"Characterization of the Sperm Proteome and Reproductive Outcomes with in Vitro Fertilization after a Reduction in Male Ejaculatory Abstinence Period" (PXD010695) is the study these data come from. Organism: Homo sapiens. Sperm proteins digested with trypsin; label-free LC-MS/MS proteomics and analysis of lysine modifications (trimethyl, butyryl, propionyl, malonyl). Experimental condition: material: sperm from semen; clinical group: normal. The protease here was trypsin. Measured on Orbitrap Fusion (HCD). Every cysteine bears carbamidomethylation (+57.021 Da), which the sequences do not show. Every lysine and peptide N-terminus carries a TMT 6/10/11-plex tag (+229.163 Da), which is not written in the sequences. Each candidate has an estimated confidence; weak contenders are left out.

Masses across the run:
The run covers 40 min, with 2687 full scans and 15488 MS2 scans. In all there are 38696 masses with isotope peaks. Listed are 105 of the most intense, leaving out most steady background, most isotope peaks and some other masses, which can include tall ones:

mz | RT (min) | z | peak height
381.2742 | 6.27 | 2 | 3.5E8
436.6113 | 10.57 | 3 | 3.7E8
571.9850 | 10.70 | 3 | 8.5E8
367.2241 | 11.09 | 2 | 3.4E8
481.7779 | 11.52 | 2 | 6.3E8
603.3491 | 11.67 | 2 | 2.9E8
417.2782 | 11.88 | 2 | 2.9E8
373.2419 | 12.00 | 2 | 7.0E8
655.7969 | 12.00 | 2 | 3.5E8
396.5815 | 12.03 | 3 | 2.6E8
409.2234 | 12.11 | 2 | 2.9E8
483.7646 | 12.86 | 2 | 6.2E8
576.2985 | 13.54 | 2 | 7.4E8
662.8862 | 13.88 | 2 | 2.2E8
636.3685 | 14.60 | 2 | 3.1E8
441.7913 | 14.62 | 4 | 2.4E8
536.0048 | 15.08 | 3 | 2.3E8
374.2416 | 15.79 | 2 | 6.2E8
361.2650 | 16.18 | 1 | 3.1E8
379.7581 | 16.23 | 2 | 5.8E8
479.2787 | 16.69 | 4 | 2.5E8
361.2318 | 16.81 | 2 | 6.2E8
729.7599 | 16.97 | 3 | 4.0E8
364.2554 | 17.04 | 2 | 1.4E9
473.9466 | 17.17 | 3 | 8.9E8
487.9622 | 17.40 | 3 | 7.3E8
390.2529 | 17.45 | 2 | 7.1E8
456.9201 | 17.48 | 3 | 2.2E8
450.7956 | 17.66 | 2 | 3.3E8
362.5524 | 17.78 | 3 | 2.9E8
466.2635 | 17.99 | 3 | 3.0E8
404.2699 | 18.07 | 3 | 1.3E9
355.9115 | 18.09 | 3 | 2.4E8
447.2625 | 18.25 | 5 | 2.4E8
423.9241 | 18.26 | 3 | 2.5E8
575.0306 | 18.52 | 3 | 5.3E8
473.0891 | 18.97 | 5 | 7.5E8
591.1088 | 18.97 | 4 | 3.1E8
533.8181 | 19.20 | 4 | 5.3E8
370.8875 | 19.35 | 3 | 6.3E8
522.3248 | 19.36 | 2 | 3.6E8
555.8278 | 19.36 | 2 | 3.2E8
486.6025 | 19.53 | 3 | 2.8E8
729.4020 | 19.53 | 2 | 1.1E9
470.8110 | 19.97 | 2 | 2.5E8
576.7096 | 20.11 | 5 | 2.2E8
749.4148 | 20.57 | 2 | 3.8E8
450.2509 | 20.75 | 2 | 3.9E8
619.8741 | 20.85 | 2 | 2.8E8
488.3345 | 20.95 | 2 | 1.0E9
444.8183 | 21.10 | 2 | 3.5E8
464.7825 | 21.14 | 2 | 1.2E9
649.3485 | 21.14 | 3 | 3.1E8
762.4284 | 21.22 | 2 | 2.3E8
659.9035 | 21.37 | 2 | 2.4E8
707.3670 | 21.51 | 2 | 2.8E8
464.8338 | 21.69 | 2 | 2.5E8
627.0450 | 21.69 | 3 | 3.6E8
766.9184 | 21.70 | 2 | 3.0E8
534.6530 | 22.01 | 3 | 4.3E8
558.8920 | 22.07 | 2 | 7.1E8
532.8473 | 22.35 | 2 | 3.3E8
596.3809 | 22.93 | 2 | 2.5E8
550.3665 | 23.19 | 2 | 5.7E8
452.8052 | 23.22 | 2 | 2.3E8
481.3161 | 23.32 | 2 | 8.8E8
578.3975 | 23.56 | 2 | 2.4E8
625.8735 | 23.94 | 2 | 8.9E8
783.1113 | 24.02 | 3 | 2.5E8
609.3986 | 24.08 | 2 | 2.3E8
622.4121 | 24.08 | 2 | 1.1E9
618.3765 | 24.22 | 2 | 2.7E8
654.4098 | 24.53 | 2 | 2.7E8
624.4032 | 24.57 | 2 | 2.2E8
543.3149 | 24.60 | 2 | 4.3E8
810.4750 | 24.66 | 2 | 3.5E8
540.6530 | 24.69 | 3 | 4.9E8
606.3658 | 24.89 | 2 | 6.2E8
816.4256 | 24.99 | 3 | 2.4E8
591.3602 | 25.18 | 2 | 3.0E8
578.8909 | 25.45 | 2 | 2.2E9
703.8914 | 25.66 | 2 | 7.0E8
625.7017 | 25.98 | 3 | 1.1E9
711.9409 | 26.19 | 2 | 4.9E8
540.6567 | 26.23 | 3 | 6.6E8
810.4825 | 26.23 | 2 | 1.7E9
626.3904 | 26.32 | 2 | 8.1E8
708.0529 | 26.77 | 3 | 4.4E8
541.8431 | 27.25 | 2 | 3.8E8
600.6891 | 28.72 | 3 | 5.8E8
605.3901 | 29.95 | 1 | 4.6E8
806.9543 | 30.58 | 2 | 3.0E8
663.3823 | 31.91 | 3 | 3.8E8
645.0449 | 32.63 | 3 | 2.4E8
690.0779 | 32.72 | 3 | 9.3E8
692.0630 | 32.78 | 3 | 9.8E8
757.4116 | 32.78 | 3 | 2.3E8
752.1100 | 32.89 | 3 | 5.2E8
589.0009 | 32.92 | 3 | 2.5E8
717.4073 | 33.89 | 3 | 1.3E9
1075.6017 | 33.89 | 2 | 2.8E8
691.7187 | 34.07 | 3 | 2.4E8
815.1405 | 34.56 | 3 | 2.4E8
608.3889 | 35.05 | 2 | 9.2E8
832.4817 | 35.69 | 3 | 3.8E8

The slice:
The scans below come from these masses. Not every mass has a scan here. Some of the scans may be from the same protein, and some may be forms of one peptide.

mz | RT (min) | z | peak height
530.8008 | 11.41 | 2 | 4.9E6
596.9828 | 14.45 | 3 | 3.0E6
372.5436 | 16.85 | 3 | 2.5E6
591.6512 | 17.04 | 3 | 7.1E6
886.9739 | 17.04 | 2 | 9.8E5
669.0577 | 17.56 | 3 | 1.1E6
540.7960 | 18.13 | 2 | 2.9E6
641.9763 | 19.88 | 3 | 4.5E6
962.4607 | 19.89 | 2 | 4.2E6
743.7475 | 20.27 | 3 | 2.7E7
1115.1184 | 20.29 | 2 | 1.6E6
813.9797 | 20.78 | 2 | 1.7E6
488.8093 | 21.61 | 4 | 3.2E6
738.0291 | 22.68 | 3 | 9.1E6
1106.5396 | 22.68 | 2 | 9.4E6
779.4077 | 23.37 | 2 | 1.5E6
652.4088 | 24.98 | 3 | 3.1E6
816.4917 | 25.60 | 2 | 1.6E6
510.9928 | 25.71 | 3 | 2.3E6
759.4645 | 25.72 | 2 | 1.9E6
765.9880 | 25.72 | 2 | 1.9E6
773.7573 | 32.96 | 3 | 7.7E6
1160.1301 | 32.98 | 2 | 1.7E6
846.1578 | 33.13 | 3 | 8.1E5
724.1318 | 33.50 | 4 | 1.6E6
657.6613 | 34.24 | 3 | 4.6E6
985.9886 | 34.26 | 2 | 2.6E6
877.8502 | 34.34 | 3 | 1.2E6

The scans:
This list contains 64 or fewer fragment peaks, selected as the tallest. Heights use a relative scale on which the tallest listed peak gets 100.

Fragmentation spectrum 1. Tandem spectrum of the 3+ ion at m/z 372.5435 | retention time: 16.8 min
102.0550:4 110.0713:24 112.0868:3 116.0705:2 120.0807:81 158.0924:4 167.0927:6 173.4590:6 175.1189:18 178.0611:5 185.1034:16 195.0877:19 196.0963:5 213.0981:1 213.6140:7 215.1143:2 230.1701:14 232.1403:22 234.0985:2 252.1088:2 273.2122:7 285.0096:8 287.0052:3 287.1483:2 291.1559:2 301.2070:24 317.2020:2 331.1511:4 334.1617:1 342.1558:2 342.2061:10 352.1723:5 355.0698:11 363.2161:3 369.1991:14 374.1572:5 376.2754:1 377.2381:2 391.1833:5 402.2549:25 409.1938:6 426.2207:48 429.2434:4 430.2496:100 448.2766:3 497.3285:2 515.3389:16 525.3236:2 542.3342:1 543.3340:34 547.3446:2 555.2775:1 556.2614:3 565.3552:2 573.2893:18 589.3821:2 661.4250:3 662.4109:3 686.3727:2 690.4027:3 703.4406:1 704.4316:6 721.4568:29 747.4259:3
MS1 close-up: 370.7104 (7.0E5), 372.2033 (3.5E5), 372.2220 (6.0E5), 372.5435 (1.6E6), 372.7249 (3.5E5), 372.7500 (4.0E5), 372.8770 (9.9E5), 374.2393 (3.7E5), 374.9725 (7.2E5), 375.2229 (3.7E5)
Fragment annotation: y1 +R (175.12) | y2 +G (232.14) | y3 +H (369.20) | y3^2 (185.10) | y4 +G (426.22) | y4^2 (213.61) | y5 +F (573.29) | y5^2 (287.15) | y6 +L (686.37) | b1 +A (301.21) | b2 +E (430.25) | b3 +L (543.33) | b4 +F (690.40) | b5 +G (747.43) | y1-17 (158.09) | y2-17 (215.11) | y3-17 (352.17) | y4-17 (409.19) | y5-17 (556.26) | b3-18 (525.32) | a1 (273.21) | a2 (402.25) | a3 (515.34) | a4 (662.41) | int GH-28 (167.09) | int GH (195.09) | int GHG (252.11) | int FGH (342.16) | imm E (102.06) | imm H (110.07) | imm R-17 (112.09) | imm F (120.08) | intact tag (230.17)
Best match: AELFGHGR (very high, 99%)

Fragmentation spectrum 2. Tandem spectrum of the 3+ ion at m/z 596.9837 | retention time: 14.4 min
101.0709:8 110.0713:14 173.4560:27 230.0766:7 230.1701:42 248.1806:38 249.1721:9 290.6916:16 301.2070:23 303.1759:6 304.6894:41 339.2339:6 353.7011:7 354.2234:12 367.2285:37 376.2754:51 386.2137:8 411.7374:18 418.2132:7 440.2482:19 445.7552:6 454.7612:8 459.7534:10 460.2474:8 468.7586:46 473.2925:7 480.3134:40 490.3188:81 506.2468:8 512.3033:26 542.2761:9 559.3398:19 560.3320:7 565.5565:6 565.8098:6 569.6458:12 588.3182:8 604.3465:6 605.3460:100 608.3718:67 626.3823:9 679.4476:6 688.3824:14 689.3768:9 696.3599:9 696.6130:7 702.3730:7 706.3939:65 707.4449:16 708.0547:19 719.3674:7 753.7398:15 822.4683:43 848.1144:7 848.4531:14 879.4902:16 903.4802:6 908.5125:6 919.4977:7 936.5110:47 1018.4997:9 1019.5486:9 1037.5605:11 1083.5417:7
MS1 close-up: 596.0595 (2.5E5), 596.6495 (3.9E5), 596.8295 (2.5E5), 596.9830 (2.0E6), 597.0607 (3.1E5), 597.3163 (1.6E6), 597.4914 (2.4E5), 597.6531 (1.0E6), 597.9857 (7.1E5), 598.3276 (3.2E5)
Fragment annotation: y1 +K (376.28) | y2 +N (490.32) | y3 +N(+0.98) (605.35) | y3^2 (303.18) | y4 +T (706.39) | y4^2 (353.70) | b1 +H (367.23) | b2 +L (480.31) | b3 +Q (608.37) | b3^2 (304.69) | b4 +V (707.44) | b4^2 (354.22) | b5 +D (822.47) | b5^2 (411.74) | b6 +G (879.49) | b6^2 (440.25) | b7 +G (936.51) | b7^2 (468.76) | b8 +M(+15.99) (1083.54) | b8^2 (542.28) | y2-17 (473.29) | y3-17 (588.32) | y4-18 (688.38) | y5-18^2 (418.21) | y8-64 (1018.50) | b7-18^2 (459.75) | b7-17^2 (460.25) | b8-64 (1019.55) | a1 (339.23) | a4 (679.45) | a7 (908.51) | int N(+0.98)N (230.08) | imm Q (101.07) | imm H (110.07) | intact tag (230.17)
Best match: HLQVDGGM(+15.99)TN(+0.98)NK (very high, 98%)

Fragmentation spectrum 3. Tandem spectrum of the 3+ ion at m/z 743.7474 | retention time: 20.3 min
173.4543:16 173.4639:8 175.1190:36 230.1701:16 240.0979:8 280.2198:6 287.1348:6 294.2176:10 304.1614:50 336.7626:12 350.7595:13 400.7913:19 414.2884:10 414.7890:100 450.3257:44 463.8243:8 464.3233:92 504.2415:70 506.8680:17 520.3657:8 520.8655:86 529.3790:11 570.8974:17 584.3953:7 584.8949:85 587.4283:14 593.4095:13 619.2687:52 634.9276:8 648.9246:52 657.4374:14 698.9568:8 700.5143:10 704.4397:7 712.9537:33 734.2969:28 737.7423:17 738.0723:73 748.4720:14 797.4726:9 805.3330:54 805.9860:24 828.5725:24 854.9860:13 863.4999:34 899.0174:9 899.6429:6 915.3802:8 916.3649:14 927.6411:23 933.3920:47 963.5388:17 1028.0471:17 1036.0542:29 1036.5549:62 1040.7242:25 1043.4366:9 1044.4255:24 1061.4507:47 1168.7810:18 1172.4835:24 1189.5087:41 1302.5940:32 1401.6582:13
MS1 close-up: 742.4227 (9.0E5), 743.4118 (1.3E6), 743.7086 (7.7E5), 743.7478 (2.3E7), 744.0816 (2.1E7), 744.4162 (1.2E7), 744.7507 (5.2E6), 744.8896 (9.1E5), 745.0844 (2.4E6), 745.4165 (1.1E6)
Fragment annotation: y1 +R (175.12) | y2 +E (304.16) | y4 +AE (504.24) | y5 +D (619.27) | y6 +D (734.30) | y7 +A (805.33) | y8 +Q (933.39) | y9 +Q (1061.45) | y10 +Q (1189.51) | y11 +L (1302.59) | y12 +V (1401.66) | b1 +K (587.43) | b1^2 (294.22) | b2 +I (700.51) | b2^2 (350.76) | b3 +Q (828.57) | b3^2 (414.79) | b4 +V (927.64) | b4^2 (464.32) | b5 +L (1040.72) | b5^2 (520.87) | b6 +Q (1168.78) | b6^2 (584.89) | b7^2 +Q (648.92) | b8^2 +Q (712.95) | b9^2 +A (748.47) | b10^2 +D (805.99) | b11^2 +D (863.50) | b12^2 +A (899.02) | b13^2 +E (963.54) | y2-17 (287.13) | y8-18 (915.38) | y8-17 (916.36) | y9-18 (1043.44) | y9-17 (1044.43) | y10-17 (1172.48) | b8-17^2 (704.44) | b10-17^2 (797.47) | b11-17^2 (854.99) | a4 (899.64) | p-18^3 (737.74) | p-17^3 (738.07) | intact tag (230.17)
Best match: KIQVLQQQADDAEER (very high, 99%)

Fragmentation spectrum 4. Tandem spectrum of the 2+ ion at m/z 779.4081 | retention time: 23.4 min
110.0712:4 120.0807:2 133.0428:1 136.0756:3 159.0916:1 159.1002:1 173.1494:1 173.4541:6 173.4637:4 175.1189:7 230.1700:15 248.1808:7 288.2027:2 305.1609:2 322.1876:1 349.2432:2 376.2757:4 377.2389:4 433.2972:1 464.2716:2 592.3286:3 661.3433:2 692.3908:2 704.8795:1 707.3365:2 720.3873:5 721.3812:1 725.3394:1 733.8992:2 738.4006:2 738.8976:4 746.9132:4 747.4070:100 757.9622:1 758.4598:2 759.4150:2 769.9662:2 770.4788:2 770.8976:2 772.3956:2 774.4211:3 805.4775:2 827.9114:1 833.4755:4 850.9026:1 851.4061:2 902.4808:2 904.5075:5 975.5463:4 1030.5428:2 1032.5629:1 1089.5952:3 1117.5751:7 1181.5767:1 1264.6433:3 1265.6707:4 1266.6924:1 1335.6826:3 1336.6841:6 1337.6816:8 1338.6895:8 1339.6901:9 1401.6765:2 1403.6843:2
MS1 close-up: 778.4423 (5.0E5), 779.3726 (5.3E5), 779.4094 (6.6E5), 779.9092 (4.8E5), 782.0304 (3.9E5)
Fragment annotation: y1 +R (175.12) | y2 +F (322.19) | y7 (725.34) | y11 (1181.58) | b1 +F (377.24) | b2 +S (464.27) | b3 +Q (592.33) | b4 +Q (720.39) | b5 +L (833.48) | b6 +A (904.51) | b7 +A (975.55) | b8 +G (1032.56) | b9 +G (1089.60) | y2-17 (305.16) | y7-64 (661.34) | y8-64 (774.42) | y9-64 (902.48) | y10-64 (1030.54) | y11-64 (1117.58) | a1 (349.24) | a4 (692.39) | a5 (805.48) | p-64^2 (747.41) | p-17^2 (770.90) | imm F (120.08) | intact tag (230.17)
Best match: FSQQLAAGGM(+15.99)FR (very high, 99%)

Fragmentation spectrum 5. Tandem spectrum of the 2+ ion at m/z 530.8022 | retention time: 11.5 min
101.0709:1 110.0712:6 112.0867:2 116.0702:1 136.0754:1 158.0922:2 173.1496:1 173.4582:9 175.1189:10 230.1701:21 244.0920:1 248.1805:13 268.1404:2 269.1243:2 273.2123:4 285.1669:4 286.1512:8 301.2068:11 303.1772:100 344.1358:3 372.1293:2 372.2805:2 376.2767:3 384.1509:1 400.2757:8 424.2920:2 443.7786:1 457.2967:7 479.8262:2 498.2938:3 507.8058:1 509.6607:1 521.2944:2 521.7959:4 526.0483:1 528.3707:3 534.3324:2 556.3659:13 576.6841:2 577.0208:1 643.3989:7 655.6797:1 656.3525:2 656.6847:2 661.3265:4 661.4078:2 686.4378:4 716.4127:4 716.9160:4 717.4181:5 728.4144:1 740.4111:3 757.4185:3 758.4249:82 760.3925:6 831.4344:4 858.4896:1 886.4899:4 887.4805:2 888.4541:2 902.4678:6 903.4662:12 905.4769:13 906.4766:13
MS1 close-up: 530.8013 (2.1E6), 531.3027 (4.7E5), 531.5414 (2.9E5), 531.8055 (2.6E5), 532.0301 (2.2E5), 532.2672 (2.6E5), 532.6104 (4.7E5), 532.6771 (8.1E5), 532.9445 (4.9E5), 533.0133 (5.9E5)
Fragment annotation: y1 +R (175.12) | y2 +Q (303.18) | y6 (661.33) | y7 +V (760.39) | b1 +A (301.21) | b2 +V (400.28) | b3 +G (457.30) | b4 +V (556.37) | b5 +S (643.40) | b6 +N(+0.98) (758.42) | b7 +Q (886.49) | y1-17 (158.09) | y2-18 (285.17) | y2-17 (286.15) | b6-18 (740.41) | a1 (273.21) | a2 (372.28) | a4 (528.37) | a7 (858.49) | p-18^2 (521.80) | int N(+0.98)Q (244.09) | imm Q (101.07) | imm R-17 (112.09) | intact tag (230.17)
Best match: AVGVSN(+0.98)QR (very high, 99%)

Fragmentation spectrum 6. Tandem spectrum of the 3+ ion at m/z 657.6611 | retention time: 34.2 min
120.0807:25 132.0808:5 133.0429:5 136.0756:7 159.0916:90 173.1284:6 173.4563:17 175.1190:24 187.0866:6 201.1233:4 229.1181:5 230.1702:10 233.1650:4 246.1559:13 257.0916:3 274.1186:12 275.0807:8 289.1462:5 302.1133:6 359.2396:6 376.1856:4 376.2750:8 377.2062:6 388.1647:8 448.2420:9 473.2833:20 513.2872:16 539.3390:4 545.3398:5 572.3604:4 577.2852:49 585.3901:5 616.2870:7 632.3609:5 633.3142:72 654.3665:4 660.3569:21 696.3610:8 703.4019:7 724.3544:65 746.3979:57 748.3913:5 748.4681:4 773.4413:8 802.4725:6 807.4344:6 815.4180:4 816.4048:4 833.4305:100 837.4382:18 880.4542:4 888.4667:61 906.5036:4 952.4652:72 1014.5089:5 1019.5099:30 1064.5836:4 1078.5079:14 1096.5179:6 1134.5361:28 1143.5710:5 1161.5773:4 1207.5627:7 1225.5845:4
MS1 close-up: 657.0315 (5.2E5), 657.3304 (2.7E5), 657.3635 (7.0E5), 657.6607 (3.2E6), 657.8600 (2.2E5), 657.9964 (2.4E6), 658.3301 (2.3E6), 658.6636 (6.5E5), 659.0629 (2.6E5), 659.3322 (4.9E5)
Fragment annotation: y1 +R (175.12) | y2 +A (246.16) | y3 +L (359.24) | y4 +N (473.28) | y5 +C (633.31) | y6 +L (746.40) | y7 +S (833.43) | y8 +W (1019.51) | y9 +D (1134.54) | b1 +M(+15.99) (377.21) | b2 +A (448.24) | b3 +E (577.29) | b4 +F (724.35) | b5 +L (837.44) | b6 +D (952.47) | b8 +WS (1225.58) | y5-17 (616.29) | y7-18 (815.42) | y7-17 (816.40) | b3-64 (513.29) | b4-64 (660.36) | b5-64 (773.44) | b6-64 (888.47) | b8-64 (1161.58) | b8-18 (1207.56) | a4 (696.36) | int SL-28 (173.13) | int SL (201.12) | int LD (229.12) | int WS (274.12) | int CN (275.08) | int DW (302.11) | int FLD (376.19) | int LCN (388.16) | imm F (120.08) | imm C(cam) (133.04) | imm W (159.09) | intact tag (230.17)
Best match: M(+15.99)AEFLDWSLCNLAR (very high, 99%)

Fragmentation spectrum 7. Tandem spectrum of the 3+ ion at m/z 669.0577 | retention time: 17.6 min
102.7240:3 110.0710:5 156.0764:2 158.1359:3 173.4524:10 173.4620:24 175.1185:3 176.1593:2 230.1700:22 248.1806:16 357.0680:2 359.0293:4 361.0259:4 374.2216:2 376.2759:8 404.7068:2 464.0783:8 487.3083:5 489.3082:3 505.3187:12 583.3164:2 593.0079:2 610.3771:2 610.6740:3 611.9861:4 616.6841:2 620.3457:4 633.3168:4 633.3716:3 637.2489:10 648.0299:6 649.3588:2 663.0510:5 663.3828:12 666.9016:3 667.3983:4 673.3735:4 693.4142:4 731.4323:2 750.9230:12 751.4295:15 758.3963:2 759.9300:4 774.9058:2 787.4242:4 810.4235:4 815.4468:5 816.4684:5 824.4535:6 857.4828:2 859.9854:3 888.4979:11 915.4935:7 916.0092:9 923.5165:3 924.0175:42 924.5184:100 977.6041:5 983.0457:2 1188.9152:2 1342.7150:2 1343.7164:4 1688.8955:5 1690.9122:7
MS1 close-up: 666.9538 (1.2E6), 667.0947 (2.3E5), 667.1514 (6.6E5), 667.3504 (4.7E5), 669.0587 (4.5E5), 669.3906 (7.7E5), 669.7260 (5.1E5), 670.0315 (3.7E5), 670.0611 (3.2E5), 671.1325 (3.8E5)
Fragment annotation: y1 +K (376.28) | y2 +E (505.32) | y3 +D (620.35) | y4 +K (977.60) | y4^2 (489.31) | y7^2 +NQI (666.90) | y8^2 +E (731.43) | y9^2 +G (759.93) | y10^2 +I (816.47) | y11^2 +S (859.99) | b2 +GS (374.22) | b3 +I (487.31) | b5 +GE (673.37) | b6 +N (787.42) | b9^2 +QIK (693.41) | b10^2 +D (750.92) | b11^2 +E (815.45) | y9-17^2 (751.43) | p-18^3 (663.05) | p-17^3 (663.38) | intact tag (230.17) | y7^2 M+1 (667.40)
Best match: GSIGENQIKDEK (very high, 99%)

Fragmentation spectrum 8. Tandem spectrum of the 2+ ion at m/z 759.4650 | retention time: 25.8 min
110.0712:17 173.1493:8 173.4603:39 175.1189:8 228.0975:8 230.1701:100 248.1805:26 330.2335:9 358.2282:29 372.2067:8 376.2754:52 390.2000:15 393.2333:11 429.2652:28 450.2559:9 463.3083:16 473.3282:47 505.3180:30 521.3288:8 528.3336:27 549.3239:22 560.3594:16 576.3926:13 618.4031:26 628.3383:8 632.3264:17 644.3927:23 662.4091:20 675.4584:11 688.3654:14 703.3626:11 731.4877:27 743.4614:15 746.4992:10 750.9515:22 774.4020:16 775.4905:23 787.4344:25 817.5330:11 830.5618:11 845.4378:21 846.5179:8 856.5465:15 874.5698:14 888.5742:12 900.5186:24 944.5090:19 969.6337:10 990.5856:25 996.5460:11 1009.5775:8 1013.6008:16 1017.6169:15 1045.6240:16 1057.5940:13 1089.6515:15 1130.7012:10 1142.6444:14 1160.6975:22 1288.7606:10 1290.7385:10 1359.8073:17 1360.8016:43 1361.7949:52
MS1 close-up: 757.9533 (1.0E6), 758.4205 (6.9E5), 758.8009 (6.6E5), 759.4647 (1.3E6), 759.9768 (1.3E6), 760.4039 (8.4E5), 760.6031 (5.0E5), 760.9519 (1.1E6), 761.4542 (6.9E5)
Fragment annotation: y1 +K (376.28) | y2 +E (505.32) | y3 +I (618.40) | y4 +L (731.49) | y5 +V (830.56) | y6 +C (990.59) | y7 +V (1089.65) | y8 +A (1160.70) | b1 +Q (358.23) | b2 +A (429.27) | b3 +V (528.33) | b4 +C (688.37) | b5 +V (787.43) | b6 +L (900.52) | b7 +I (1013.60) | b8 +E (1142.64) | a1 (330.23) | p-17^2 (750.95) | intact tag (230.17)
Best match: QAVCVLIEK (high, 90%)

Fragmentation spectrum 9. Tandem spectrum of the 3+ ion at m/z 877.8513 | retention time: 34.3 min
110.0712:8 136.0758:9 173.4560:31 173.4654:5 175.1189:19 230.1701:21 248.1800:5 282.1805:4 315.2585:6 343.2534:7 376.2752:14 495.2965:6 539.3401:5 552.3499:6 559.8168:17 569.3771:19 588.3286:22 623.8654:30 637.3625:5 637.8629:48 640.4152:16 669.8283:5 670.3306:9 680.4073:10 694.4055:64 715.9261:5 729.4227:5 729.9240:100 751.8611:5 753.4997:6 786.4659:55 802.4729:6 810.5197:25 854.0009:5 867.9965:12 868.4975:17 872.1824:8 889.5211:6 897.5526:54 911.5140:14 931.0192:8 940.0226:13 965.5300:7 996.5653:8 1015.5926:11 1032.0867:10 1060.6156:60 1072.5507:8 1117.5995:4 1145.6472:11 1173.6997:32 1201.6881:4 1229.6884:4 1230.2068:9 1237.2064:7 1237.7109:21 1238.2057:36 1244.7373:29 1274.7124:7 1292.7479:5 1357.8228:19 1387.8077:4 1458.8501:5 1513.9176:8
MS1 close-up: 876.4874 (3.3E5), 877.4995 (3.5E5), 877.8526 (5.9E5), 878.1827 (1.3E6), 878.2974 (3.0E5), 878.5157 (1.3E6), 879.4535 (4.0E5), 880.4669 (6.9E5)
Fragment annotation: y1 +R (175.12) | y5 (569.38) | y6 +A (640.42) | y7 +I (753.50) | y8 +G (810.52) | y9 +S (897.55) | y10 +Y (1060.62) | y11 +L (1173.70) | y12 +A (1244.74) | y13 +L (1357.82) | y15 +GV (1513.92) | b1 +I (343.25) | b4^2 +CKE (495.30) | b5^2 +E (559.82) | b6^2 +G (588.33) | b7 +V (1274.71) | b7^2 (637.86) | b8 +L (1387.81) | b8^2 (694.41) | b9 +A (1458.85) | b9^2 (729.92) | b10^2 +L (786.47) | b11^2 +Y (868.00) | b12^2 +S (911.51) | b13^2 +G (940.02) | b14^2 +I (996.57) | b15^2 +A (1032.09) | y5-17 (552.35) | b13-18^2 (931.02) | a1 (315.26) | int IAP (282.18) | imm Y (136.08) | intact tag (230.17) | b11^2 M+1 (868.50)
Best match: ICKEEGVLALYSGIAPALLR (very high, 99%)

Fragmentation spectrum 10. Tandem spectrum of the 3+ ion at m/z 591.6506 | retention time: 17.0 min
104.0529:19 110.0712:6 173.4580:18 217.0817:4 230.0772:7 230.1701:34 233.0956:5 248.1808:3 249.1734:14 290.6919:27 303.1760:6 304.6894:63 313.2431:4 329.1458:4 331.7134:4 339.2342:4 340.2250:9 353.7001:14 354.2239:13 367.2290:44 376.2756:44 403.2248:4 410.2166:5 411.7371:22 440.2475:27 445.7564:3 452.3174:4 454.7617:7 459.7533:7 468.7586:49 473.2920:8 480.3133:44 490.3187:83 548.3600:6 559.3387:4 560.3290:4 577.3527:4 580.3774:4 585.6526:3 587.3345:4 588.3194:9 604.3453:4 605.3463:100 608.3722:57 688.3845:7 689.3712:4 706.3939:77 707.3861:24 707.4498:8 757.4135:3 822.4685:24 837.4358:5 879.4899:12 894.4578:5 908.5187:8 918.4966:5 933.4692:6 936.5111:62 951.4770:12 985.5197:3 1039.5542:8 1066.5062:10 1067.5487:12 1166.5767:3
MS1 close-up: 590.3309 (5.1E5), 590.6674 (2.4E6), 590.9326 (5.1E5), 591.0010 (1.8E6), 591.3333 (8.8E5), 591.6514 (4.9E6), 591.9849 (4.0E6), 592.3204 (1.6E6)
Compared with scan 2, the neutral mass is about 16.00 Da lighter. The peaks in common include that scan's b7, b7^2, y1, y2, y3, y3^2, y4 and y4^2. Moved by the same mass: that scan's b8 to 1067.55.
Fragment annotation: y1 +K (376.28) | y2 +N (490.32) | y3 +N(+0.98) (605.35) | y3^2 (303.18) | y4 +T (706.39) | y4^2 (353.70) | y5 +M (837.44) | y6 +G (894.46) | y7 +G (951.48) | y8 +D (1066.51) | b1 +H (367.23) | b2 +L (480.31) | b3 +Q (608.37) | b3^2 (304.69) | b4^2 +V (354.22) | b5 +D (822.47) | b5^2 (411.74) | b6 +G (879.49) | b6^2 (440.25) | b7 +G (936.51) | b7^2 (468.76) | b8 +M (1067.55) | y2-17 (473.29) | y3-18 (587.33) | y3-17 (588.32) | y4-18 (688.38) | y4-17 (689.37) | y5-18^2 (410.22) | y7-18 (933.47) | b5-17^2 (403.22) | b7-18 (918.50) | b7-18^2 (459.75) | a1 (339.23) | a2 (452.32) | a3 (580.38) | a7 (908.52) | a8 (1039.55) | p-18^3 (585.65) | int TN(+0.98) (217.08) | int N(+0.98)N (230.08) | int MT (233.10) | int VDGG (329.15) | imm M (104.05) | imm H (110.07) | intact tag (230.17)
Best match: HLQVDGGMTN(+0.98)NK (very high, 98%)

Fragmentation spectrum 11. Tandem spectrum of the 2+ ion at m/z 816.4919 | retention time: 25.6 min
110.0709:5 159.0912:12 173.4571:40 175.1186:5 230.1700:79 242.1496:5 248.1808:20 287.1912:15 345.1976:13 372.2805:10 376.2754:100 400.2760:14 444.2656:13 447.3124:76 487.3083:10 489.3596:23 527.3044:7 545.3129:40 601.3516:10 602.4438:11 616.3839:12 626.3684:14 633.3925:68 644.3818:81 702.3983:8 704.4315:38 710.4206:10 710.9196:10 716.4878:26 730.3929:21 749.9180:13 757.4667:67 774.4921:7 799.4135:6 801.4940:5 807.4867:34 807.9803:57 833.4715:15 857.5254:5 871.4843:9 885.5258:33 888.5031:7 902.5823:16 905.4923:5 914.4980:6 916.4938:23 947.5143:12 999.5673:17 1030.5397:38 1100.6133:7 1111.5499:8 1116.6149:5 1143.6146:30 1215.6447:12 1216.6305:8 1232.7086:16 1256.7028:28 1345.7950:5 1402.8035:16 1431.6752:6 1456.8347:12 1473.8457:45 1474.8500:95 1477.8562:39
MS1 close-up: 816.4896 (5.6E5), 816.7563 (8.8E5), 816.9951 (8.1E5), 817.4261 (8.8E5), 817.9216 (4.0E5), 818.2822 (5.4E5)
Fragment annotation: y1 +K (376.28) | y2 +L (489.36) | y3 +L (602.44) | y4 +N (716.49) | y6 +SV (902.58) | y9 +SNE (1232.71) | y10 +L (1345.80) | b1 +G (287.19) | b2 +L (400.28) | b3 +S (487.31) | b4 +N (601.35) | b5 +E (730.39) | b7 +SV (916.49) | b8 +N (1030.54) | b9 +L (1143.61) | b10 +L (1256.70) | b6-18 (799.41) | a2 (372.28) | a5 (702.40) | a7 (888.50) | p-18^2 (807.49) | p-17^2 (807.98) | intact tag (230.17)
Best match: GLSNESVNLLK (very high, 99%)

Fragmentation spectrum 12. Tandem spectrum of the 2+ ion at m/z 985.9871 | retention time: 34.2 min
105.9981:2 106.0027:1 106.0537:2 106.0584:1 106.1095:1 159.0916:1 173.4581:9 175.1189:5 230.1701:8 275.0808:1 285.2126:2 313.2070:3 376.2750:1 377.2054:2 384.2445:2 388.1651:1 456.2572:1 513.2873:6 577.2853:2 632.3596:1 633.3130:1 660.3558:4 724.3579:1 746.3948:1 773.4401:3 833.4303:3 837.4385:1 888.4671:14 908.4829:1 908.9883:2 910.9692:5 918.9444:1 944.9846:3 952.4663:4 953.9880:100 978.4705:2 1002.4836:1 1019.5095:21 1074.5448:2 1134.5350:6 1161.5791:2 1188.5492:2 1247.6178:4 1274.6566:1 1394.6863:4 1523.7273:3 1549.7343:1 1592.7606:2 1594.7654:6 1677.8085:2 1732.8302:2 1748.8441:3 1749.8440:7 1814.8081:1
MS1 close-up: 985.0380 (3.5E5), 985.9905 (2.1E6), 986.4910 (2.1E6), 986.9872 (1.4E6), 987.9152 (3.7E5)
The same neutral mass as scan 6, in a different charge state and at about the same time. Shared peaks include scan 6's b5, b6, y1, y5, y6, y7, y8 and y9.
Fragment annotation: y1 +R (175.12) | y5 (633.31) | y6 +L (746.39) | y7 +S (833.43) | y8 +W (1019.51) | y9 +D (1134.54) | y10 +L (1247.62) | y11 +F (1394.69) | y12 +E (1523.73) | y13 +A (1594.77) | b1 +M(+15.99) (377.21) | b3 +AE (577.29) | b4 +F (724.36) | b5 +L (837.44) | b6 +D (952.47) | y4-17 (456.26) | y8-17 (1002.48) | b2-64 (384.24) | b3-64 (513.29) | b4-64 (660.36) | b5-64 (773.44) | b6-64 (888.47) | b7-64 (1074.54) | b8-64 (1161.58) | b9-64 (1274.66) | p-64^2 (953.99) | int LCN (388.17) | imm W (159.09) | intact tag (230.17)
Best match: M(+15.99)AEFLDWSLCNLAR (very high, 99%)

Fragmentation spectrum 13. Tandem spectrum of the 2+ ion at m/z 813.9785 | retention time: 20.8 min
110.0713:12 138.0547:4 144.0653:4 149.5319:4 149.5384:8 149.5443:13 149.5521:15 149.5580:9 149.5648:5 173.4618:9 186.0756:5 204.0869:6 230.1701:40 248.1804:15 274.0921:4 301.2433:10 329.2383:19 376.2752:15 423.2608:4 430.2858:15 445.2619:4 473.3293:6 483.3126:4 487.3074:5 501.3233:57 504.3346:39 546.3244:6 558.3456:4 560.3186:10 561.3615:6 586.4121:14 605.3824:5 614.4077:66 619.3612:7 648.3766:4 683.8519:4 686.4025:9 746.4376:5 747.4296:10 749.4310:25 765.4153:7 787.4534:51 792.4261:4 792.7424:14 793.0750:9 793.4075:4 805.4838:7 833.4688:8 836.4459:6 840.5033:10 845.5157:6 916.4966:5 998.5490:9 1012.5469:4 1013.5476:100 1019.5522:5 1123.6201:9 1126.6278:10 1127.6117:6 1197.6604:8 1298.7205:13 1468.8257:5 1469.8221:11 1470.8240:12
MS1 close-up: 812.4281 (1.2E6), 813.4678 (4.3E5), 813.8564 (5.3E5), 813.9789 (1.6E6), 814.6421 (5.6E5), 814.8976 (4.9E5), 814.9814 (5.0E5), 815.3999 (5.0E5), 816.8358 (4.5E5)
Fragment annotation: y1 +K (376.28) | y2 +Q (504.33) | y3 +D (619.36) | y5 +PA (787.45) | y6 +E (916.50) | y7 +P (1013.55) | y8 +I (1126.63) | y9 +A (1197.66) | y10 +T (1298.72) | b1 +V (329.24) | b2 +T (430.29) | b3 +A (501.32) | b4 +I (614.41) | b6 +PE (840.50) | b9 +PAD (1123.62) | y2-17 (487.31) | b3-18 (483.31) | a1 (301.24) | a3 (473.33) | a4 (586.41) | intact tag (230.17)
Best match: VTAIPEPADQK (very high, 99%)

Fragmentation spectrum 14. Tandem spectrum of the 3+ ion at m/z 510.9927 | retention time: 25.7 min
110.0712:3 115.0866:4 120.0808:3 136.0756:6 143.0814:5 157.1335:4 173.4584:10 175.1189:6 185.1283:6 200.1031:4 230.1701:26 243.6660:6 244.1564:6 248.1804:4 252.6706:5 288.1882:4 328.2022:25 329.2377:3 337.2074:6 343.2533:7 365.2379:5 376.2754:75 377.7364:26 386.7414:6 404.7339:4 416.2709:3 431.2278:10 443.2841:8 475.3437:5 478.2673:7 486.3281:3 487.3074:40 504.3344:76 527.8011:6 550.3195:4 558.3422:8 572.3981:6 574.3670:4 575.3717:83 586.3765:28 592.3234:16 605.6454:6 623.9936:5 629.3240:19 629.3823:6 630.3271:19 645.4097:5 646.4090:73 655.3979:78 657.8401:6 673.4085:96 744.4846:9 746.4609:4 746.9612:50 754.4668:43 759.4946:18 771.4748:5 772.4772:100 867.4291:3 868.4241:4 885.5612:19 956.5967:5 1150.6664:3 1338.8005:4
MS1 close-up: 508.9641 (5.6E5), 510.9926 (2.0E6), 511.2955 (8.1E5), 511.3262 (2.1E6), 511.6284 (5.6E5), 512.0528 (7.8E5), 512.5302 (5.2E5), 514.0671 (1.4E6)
Fragment annotation: y1 +K (376.28) | y2 +Q (504.33) | y2^2 (252.67) | y3 +A (575.37) | y3^2 (288.19) | y4 +A (646.41) | y5 +L (759.49) | b1 +V (329.24) | b2 +S (416.27) | b3 +A (487.31) | b4 +V (586.38) | b5 +S (673.41) | b6 +V (772.48) | b7 +L (885.56) | b8 +A (956.60) | y2-17^2 (244.16) | y4-17 (629.38) | b5-18 (655.40) | b6-18 (754.47) | a5 (645.41) | a6 (744.48) | int AA-28 (115.09) | int AA (143.08) | int LA-28 (157.13) | int LA (185.13) | int AQ (200.10) | intact tag (230.17)
Best match: VSAVSVLAAQK (very high, 99%)

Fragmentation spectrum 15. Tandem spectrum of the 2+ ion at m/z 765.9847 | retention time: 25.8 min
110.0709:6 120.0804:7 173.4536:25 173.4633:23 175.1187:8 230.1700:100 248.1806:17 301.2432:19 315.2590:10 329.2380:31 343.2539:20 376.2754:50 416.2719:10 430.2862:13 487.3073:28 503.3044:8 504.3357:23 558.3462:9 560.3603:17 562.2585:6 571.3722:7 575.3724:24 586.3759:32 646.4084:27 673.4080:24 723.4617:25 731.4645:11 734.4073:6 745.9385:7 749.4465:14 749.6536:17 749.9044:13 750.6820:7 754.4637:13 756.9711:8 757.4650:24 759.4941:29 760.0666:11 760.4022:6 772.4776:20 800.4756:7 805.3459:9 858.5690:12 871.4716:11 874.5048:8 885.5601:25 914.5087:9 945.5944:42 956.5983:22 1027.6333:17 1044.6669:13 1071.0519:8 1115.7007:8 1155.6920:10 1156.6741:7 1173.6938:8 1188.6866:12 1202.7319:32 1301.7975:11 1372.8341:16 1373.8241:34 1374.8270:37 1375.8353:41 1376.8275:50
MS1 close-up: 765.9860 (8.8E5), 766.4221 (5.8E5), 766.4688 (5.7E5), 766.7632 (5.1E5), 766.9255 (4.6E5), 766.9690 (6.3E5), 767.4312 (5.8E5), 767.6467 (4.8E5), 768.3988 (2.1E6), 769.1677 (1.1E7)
The same neutral mass as scan 14, at another charge and at about the same time. The peaks in common include that scan's b6, b7, b8, y1, y2, y3, y4 and y5.
Fragment annotation: y1 +K (376.28) | y2 +Q (504.34) | y3 +A (575.37) | y4 +A (646.41) | y5 +L (759.49) | y6 +V (858.57) | y7 +S (945.59) | y8 +V (1044.67) | y9 +A (1115.70) | y10 +S (1202.73) | b1 +V (329.24) | b2 +S (416.27) | b3 +A (487.31) | b4 +V (586.38) | b5 +S (673.41) | b6 +V (772.48) | b7 +L (885.56) | b8 +A (956.60) | b9 +A (1027.63) | b10 +Q (1155.69) | b6-18 (754.46) | a1 (301.24) | p-17^2 (757.47) | intact tag (230.17)
Best match: VSAVSVLAAQK (very high, 99%)

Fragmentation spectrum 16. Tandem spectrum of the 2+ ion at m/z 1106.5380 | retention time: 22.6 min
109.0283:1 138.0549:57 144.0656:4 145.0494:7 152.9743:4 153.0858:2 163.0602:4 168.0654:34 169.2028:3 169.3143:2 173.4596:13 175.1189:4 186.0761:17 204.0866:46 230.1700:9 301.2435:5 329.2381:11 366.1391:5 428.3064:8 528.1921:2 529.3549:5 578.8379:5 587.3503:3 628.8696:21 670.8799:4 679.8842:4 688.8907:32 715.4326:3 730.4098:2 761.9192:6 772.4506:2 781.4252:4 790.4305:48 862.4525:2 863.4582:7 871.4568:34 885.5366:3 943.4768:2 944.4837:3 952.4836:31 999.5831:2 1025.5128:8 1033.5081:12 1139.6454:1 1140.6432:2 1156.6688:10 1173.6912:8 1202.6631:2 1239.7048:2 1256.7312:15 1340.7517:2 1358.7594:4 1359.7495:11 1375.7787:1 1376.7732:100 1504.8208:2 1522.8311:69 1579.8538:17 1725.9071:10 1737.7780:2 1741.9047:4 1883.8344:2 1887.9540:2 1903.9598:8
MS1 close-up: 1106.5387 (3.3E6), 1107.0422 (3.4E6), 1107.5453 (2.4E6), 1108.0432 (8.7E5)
Fragment annotation: y1 +R (175.12) | b1 +V (329.24) | b2 +V (428.31) | b3 +T (529.35) | b4 +W (715.43) | b5 +G (772.45) | b6 +L (885.54) | b7 +N (999.58) | a1 (301.24) | oxonium HexNAc fragment (138.05) | oxonium HexNAc fragment (144.07) | oxonium HexNAc-2H2O (168.07) | oxonium HexNAc-H2O (186.08) | oxonium HexNAc (204.09) | oxonium HexHexNAc (366.14) | oxonium Hex2HexNAc (528.19) | Y0^2 (587.35) | Y1^2 (688.89) | Y1+Fuc^2 (761.92) | Y2^2 (790.43) | Y2+Fuc^2 (863.46) | Y3^2 (871.46) | Y4^2 (952.48) | Y5^2 (1033.51) | Y0 (1173.69) | Y1 (1376.77) | Y1+Fuc (1522.83) | Y2 (1579.85) | Y2+Fuc (1725.91) | Y3 (1741.90) | Y4 (1903.96) | intact tag (230.17)
Best match: VVTWGLN(+1038.38)R (high, 90%)

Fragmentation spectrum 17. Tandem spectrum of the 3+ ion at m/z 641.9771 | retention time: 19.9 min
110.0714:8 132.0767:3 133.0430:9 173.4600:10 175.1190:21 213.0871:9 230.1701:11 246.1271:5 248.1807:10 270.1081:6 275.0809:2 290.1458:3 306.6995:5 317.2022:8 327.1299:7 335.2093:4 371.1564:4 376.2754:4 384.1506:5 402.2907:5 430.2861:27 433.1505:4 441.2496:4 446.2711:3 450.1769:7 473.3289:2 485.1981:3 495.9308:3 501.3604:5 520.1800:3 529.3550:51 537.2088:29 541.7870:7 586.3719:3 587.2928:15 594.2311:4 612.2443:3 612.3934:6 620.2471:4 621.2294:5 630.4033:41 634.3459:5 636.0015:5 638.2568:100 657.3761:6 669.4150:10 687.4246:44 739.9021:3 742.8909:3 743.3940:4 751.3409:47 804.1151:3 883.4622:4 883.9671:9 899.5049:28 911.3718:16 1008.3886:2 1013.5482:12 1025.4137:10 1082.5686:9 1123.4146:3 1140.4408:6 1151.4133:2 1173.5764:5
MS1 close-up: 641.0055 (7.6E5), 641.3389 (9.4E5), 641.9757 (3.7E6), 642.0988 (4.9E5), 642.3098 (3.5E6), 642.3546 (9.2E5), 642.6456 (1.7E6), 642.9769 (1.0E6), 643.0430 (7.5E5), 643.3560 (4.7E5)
Fragment annotation: y1 +R (175.12) | y2 +D (290.15) | y3 +C (450.18) | y4 +S (537.21) | y5 +T (638.26) | y6 +I (751.34) | y7 +C (911.37) | y8 +N (1025.41) | y9 +D (1140.44) | b1 +S (317.20) | b2 +I (430.29) | b3 +V (529.36) | b4 +T (630.40) | b5 +G (687.42) | b7 +PD (899.50) | b8 +N (1013.55) | b9 +C (1173.58) | y3-17 (433.15) | y4-17 (520.18) | y5-18 (620.25) | y5-17 (621.23) | y8-17 (1008.39) | y9-17 (1123.41) | b4-18 (612.39) | b5-18 (669.42) | a2 (402.29) | a3 (501.36) | int PD (213.09) | int GPD (270.11) | int NC (275.08) | int PDN (327.13) | int TGPD (371.16) | int GPDN (384.15) | imm C(cam) (133.04) | intact tag (230.17)
Best match: SIVTGPDNCITSCDR (very high, 99%)

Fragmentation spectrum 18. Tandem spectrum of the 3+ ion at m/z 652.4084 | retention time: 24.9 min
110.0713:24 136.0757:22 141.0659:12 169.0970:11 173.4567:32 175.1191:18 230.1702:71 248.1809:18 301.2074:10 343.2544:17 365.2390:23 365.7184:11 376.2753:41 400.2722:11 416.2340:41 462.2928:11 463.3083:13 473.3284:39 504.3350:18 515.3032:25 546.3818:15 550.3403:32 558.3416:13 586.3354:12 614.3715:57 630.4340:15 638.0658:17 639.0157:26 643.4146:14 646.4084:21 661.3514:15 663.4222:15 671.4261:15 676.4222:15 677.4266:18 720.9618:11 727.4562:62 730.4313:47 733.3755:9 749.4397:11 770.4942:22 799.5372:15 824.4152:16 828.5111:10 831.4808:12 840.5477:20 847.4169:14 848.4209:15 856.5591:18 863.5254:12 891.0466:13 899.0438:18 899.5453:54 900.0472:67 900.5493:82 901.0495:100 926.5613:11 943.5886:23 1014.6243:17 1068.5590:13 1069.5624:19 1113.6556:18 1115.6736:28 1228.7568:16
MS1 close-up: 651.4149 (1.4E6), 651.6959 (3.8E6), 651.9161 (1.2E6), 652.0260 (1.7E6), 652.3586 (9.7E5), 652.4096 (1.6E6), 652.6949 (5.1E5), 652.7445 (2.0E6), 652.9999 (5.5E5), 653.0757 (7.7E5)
Fragment annotation: y1 +R (175.12) | y5 (799.54) | y5^2 (400.27) | y6 +G (856.56) | y7 +S (943.59) | y8 +A (1014.62) | y9 +T (1115.67) | y9^2 (558.34) | y10 +L (1228.76) | y11^2 +L (671.43) | y12^2 +V (720.96) | y13^2 +V (770.49) | b1 +A (301.21) | b2 +D (416.23) | b3 +V (515.30) | b4 +V (614.37) | b5 +L (727.46) | b6 +L (840.55) | b14^2 (891.05) | y7-17 (926.56) | p-18^3 (646.41) | intact tag (230.17)
Best match: ADVVLLTASGPAVKR (very high, 99%)
Probably mixed in: QDLM(+15.99)NIAGTTLSSK (3+, m/z 651.70): y1 (376.28) | y2 (463.31) | y3 (550.34) | y4 (663.42) | b4 (733.38) | b5 (847.42)

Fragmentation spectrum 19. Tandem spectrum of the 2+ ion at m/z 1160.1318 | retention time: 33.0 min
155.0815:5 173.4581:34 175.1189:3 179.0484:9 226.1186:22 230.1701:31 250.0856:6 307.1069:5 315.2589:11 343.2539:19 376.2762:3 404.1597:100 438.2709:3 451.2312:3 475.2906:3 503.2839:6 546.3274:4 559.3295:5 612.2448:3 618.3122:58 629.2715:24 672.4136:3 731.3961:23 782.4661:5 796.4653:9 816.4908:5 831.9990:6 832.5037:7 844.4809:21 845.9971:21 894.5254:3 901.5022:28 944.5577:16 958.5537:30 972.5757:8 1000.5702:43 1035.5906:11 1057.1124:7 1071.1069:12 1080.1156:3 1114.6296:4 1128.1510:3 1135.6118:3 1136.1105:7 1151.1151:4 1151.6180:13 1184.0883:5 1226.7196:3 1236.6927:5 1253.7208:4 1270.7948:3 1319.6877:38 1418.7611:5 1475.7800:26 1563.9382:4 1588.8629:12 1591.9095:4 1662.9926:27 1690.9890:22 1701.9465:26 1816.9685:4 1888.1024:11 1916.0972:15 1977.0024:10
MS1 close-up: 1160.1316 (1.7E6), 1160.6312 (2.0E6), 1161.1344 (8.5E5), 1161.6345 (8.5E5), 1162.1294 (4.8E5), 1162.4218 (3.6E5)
Fragment annotation: y1 +C (179.05) | y2 +A (250.09) | y3 +G (307.11) | y4 +P (404.16) | y6 +PQ (629.27) | y12 (1319.69) | y13 +V (1418.76) | y14 +G (1475.78) | y15 +L (1588.86) | y16 +L (1701.95) | y17 +D (1816.97) | y18 +C (1977.00) | b1 +L (343.25) | b2 +C (503.28) | b3 +D (618.31) | b4 +L (731.40) | b5 +L (844.48) | b6 +G (901.50) | b7 +V (1000.57) | b9 +PR (1253.72) | b12 +PQL (1591.91) | b12^2 (796.47) | b13 +V (1690.99) | b13^2 (846.00) | b14^2 +P (894.53) | b15 +Q (1916.10) | b15^2 (958.55) | b17^2 +PG (1035.59) | b18^2 +A (1071.11) | y6-17 (612.24) | b9-17 (1236.69) | a1 (315.26) | a2 (475.29) | a5 (816.49) | a7 (972.58) | a13 (1662.99) | a15 (1888.10) | p-18^2 (1151.12) | p-17^2 (1151.62) | int PG (155.08) | int PQ (226.12) | int PQLV (438.27) | int PQPGA (451.23) | intact tag (230.17)
Best match: LCDLLGVPRPQLVPQPGAC (very high, 99%)

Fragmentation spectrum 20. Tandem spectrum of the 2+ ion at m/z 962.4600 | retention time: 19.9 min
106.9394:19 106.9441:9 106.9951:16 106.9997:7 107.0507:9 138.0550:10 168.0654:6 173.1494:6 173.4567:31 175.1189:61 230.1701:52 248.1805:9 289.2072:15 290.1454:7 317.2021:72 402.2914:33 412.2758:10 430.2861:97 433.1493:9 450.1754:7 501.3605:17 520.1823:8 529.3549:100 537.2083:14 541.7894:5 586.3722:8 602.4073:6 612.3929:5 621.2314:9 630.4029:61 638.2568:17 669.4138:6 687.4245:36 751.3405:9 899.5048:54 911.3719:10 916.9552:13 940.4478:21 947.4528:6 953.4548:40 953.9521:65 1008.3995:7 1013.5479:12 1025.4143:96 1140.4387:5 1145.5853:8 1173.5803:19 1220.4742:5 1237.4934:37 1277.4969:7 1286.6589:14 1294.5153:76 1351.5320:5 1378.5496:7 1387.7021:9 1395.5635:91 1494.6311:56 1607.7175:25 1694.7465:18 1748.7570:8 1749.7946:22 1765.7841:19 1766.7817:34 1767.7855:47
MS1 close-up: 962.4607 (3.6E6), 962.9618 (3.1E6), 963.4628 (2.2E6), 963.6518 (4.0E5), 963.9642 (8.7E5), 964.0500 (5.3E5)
The same neutral mass as scan 17, in a different charge state and at about the same time. Recurring here: scan 17's y2, y3, y4, y5, y6, y7, y8 and y9.
Fragment annotation: y1 +R (175.12) | y2 +D (290.15) | y3 +C (450.18) | y4 +S (537.21) | y5 +T (638.26) | y6 +I (751.34) | y7 +C (911.37) | y8 +N (1025.41) | y9 +D (1140.44) | y10 +P (1237.49) | y11 +G (1294.52) | y12 +T (1395.56) | y13 +V (1494.63) | y14 +I (1607.72) | b1 +S (317.20) | b2 +I (430.29) | b3 +V (529.35) | b4 +T (630.40) | b5 +G (687.42) | b7 +PD (899.50) | b8 +N (1013.55) | b9 +C (1173.58) | b10 +I (1286.66) | b11 +T (1387.70) | b14 +SCD (1749.79) | y3-17 (433.15) | y4-17 (520.18) | y5-17 (621.23) | y10-17 (1220.47) | y11-17 (1277.50) | b2-18 (412.28) | b4-18 (612.39) | b5-18 (669.41) | a1 (289.21) | a2 (402.29) | a3 (501.36) | a4 (602.41) | a9 (1145.59) | p-18^2 (953.45) | p-17^2 (953.95) | intact tag (230.17)
Best match: SIVTGPDNCITSCDR (very high, 99%)

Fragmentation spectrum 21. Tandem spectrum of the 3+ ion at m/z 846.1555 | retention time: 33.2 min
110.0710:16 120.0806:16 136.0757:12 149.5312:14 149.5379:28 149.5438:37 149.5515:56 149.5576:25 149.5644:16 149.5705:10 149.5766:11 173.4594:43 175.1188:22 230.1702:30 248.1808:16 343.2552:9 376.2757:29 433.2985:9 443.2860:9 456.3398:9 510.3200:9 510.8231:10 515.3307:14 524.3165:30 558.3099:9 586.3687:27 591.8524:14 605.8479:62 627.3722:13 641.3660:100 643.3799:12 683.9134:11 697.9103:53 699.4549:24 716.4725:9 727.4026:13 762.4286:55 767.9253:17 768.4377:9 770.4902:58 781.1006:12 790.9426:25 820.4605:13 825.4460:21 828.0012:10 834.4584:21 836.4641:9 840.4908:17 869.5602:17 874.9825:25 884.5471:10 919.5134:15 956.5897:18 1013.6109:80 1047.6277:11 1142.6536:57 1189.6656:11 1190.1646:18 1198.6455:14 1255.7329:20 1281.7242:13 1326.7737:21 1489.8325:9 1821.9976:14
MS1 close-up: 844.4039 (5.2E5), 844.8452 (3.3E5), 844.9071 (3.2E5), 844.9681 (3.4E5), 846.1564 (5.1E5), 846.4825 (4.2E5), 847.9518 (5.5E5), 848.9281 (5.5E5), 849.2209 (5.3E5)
Fragment annotation: y1 +R (175.12) | y5 (515.33) | y6 +A (586.37) | y7 +I (699.45) | y8 +A (770.49) | y9 +V (869.56) | y10 +S (956.59) | y11 +G (1013.61) | y12 +E (1142.65) | y13 +L (1255.73) | y14 +A (1326.77) | y15 +Y (1489.83) | b2 +EK (716.47) | b5 +PAY (1047.63) | b5^2 (524.32) | b6^2 +Y (605.85) | b7 +A (1281.72) | b7^2 (641.37) | b8^2 +L (697.91) | b9^2 +E (762.43) | b10^2 +G (790.94) | b11^2 +S (834.46) | b13^2 +VA (919.51) | b11-18^2 (825.45) | b12-18^2 (874.98) | p-17^3 (840.49) | imm Y (136.08) | intact tag (230.17)
Best match: EKPAYYALEGSVAIAGAVIR (very high, 99%)

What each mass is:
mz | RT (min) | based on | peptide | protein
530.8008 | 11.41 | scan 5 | AVGVSN(+0.98)QR | GK2
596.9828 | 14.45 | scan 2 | HLQVDGGM(+15.99)TN(+0.98)NK | GK2
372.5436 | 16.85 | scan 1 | AELFGHGR | ALMS1
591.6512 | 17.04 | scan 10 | HLQVDGGMTN(+0.98)NK | GK2
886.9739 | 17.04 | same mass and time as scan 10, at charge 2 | HLQVDGGMTN(+0.98)NK | GK2
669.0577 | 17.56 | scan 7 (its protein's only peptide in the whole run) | GSIGENQIKDEK | CALD1 (rests on one peptide)
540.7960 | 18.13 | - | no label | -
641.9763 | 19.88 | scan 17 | SIVTGPDNCITSCDR | PIERCE1
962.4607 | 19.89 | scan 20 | SIVTGPDNCITSCDR | PIERCE1
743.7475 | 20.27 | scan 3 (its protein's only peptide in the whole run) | KIQVLQQQADDAEER | TPM3 (or a close relative) (rests on one peptide)
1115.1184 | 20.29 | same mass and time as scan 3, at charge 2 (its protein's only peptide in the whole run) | KIQVLQQQADDAEER | TPM3 (or a close relative) (rests on one peptide)
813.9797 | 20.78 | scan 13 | VTAIPEPADQK | ALMS1
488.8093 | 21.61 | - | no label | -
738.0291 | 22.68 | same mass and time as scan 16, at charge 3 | VVTWGLN(+1038.38)R | IL4I1
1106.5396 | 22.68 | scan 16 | VVTWGLN(+1038.38)R | IL4I1
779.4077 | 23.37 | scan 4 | FSQQLAAGGM(+15.99)FR | PIERCE1
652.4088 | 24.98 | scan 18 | ADVVLLTASGPAVKR | IL4I1
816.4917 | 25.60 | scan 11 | GLSNESVNLLK | EIF2AK4
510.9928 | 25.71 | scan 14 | VSAVSVLAAQK | ALMS1
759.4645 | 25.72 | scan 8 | QAVCVLIEK | TBCD
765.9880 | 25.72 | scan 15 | VSAVSVLAAQK | ALMS1
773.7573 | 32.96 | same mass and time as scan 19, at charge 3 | LCDLLGVPRPQLVPQPGAC | TBCD
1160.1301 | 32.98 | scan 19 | LCDLLGVPRPQLVPQPGAC | TBCD
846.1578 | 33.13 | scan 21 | EKPAYYALEGSVAIAGAVIR | GK2
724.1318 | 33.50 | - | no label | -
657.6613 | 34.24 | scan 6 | M(+15.99)AEFLDWSLCNLAR | TBCD
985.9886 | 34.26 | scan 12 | M(+15.99)AEFLDWSLCNLAR | TBCD
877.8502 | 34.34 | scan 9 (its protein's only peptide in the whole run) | ICKEEGVLALYSGIAPALLR | SLC25A14 (rests on one peptide)

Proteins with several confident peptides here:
- Scans 1, 13, 14 and 15: 3 peptides of Centrosome-associated protein ALMS1 (ALMS1, Q8TCU4). These scans cover residues 554-564, 934-944 and 2545-2552 of its 4168 residues.
- Scans 2, 5, 10 and 21: 3 peptides of Glycerol kinase 2 (GK2, Q14410). These scans cover residues 87-94, 311-330 and 421-432 of its 553 residues.
- Scans 4, 17 and 20: 2 peptides of Piercer of microtubule wall 1 protein (PIERCE1, Q5BN46). These scans cover residues 84-95 and 106-120 of its 136 residues.
- Scans 6, 8, 12 and 19: 3 peptides of Tubulin-specific chaperone D (TBCD, Q9BTW9). These scans cover residues 225-238, 678-686 and 1174-1192 of its 1192 residues.
- Scans 16 and 18: 2 peptides of L-amino-acid oxidase (IL4I1, Q96RQ9). These scans cover residues 48-55 and 315-329 of its 567 residues.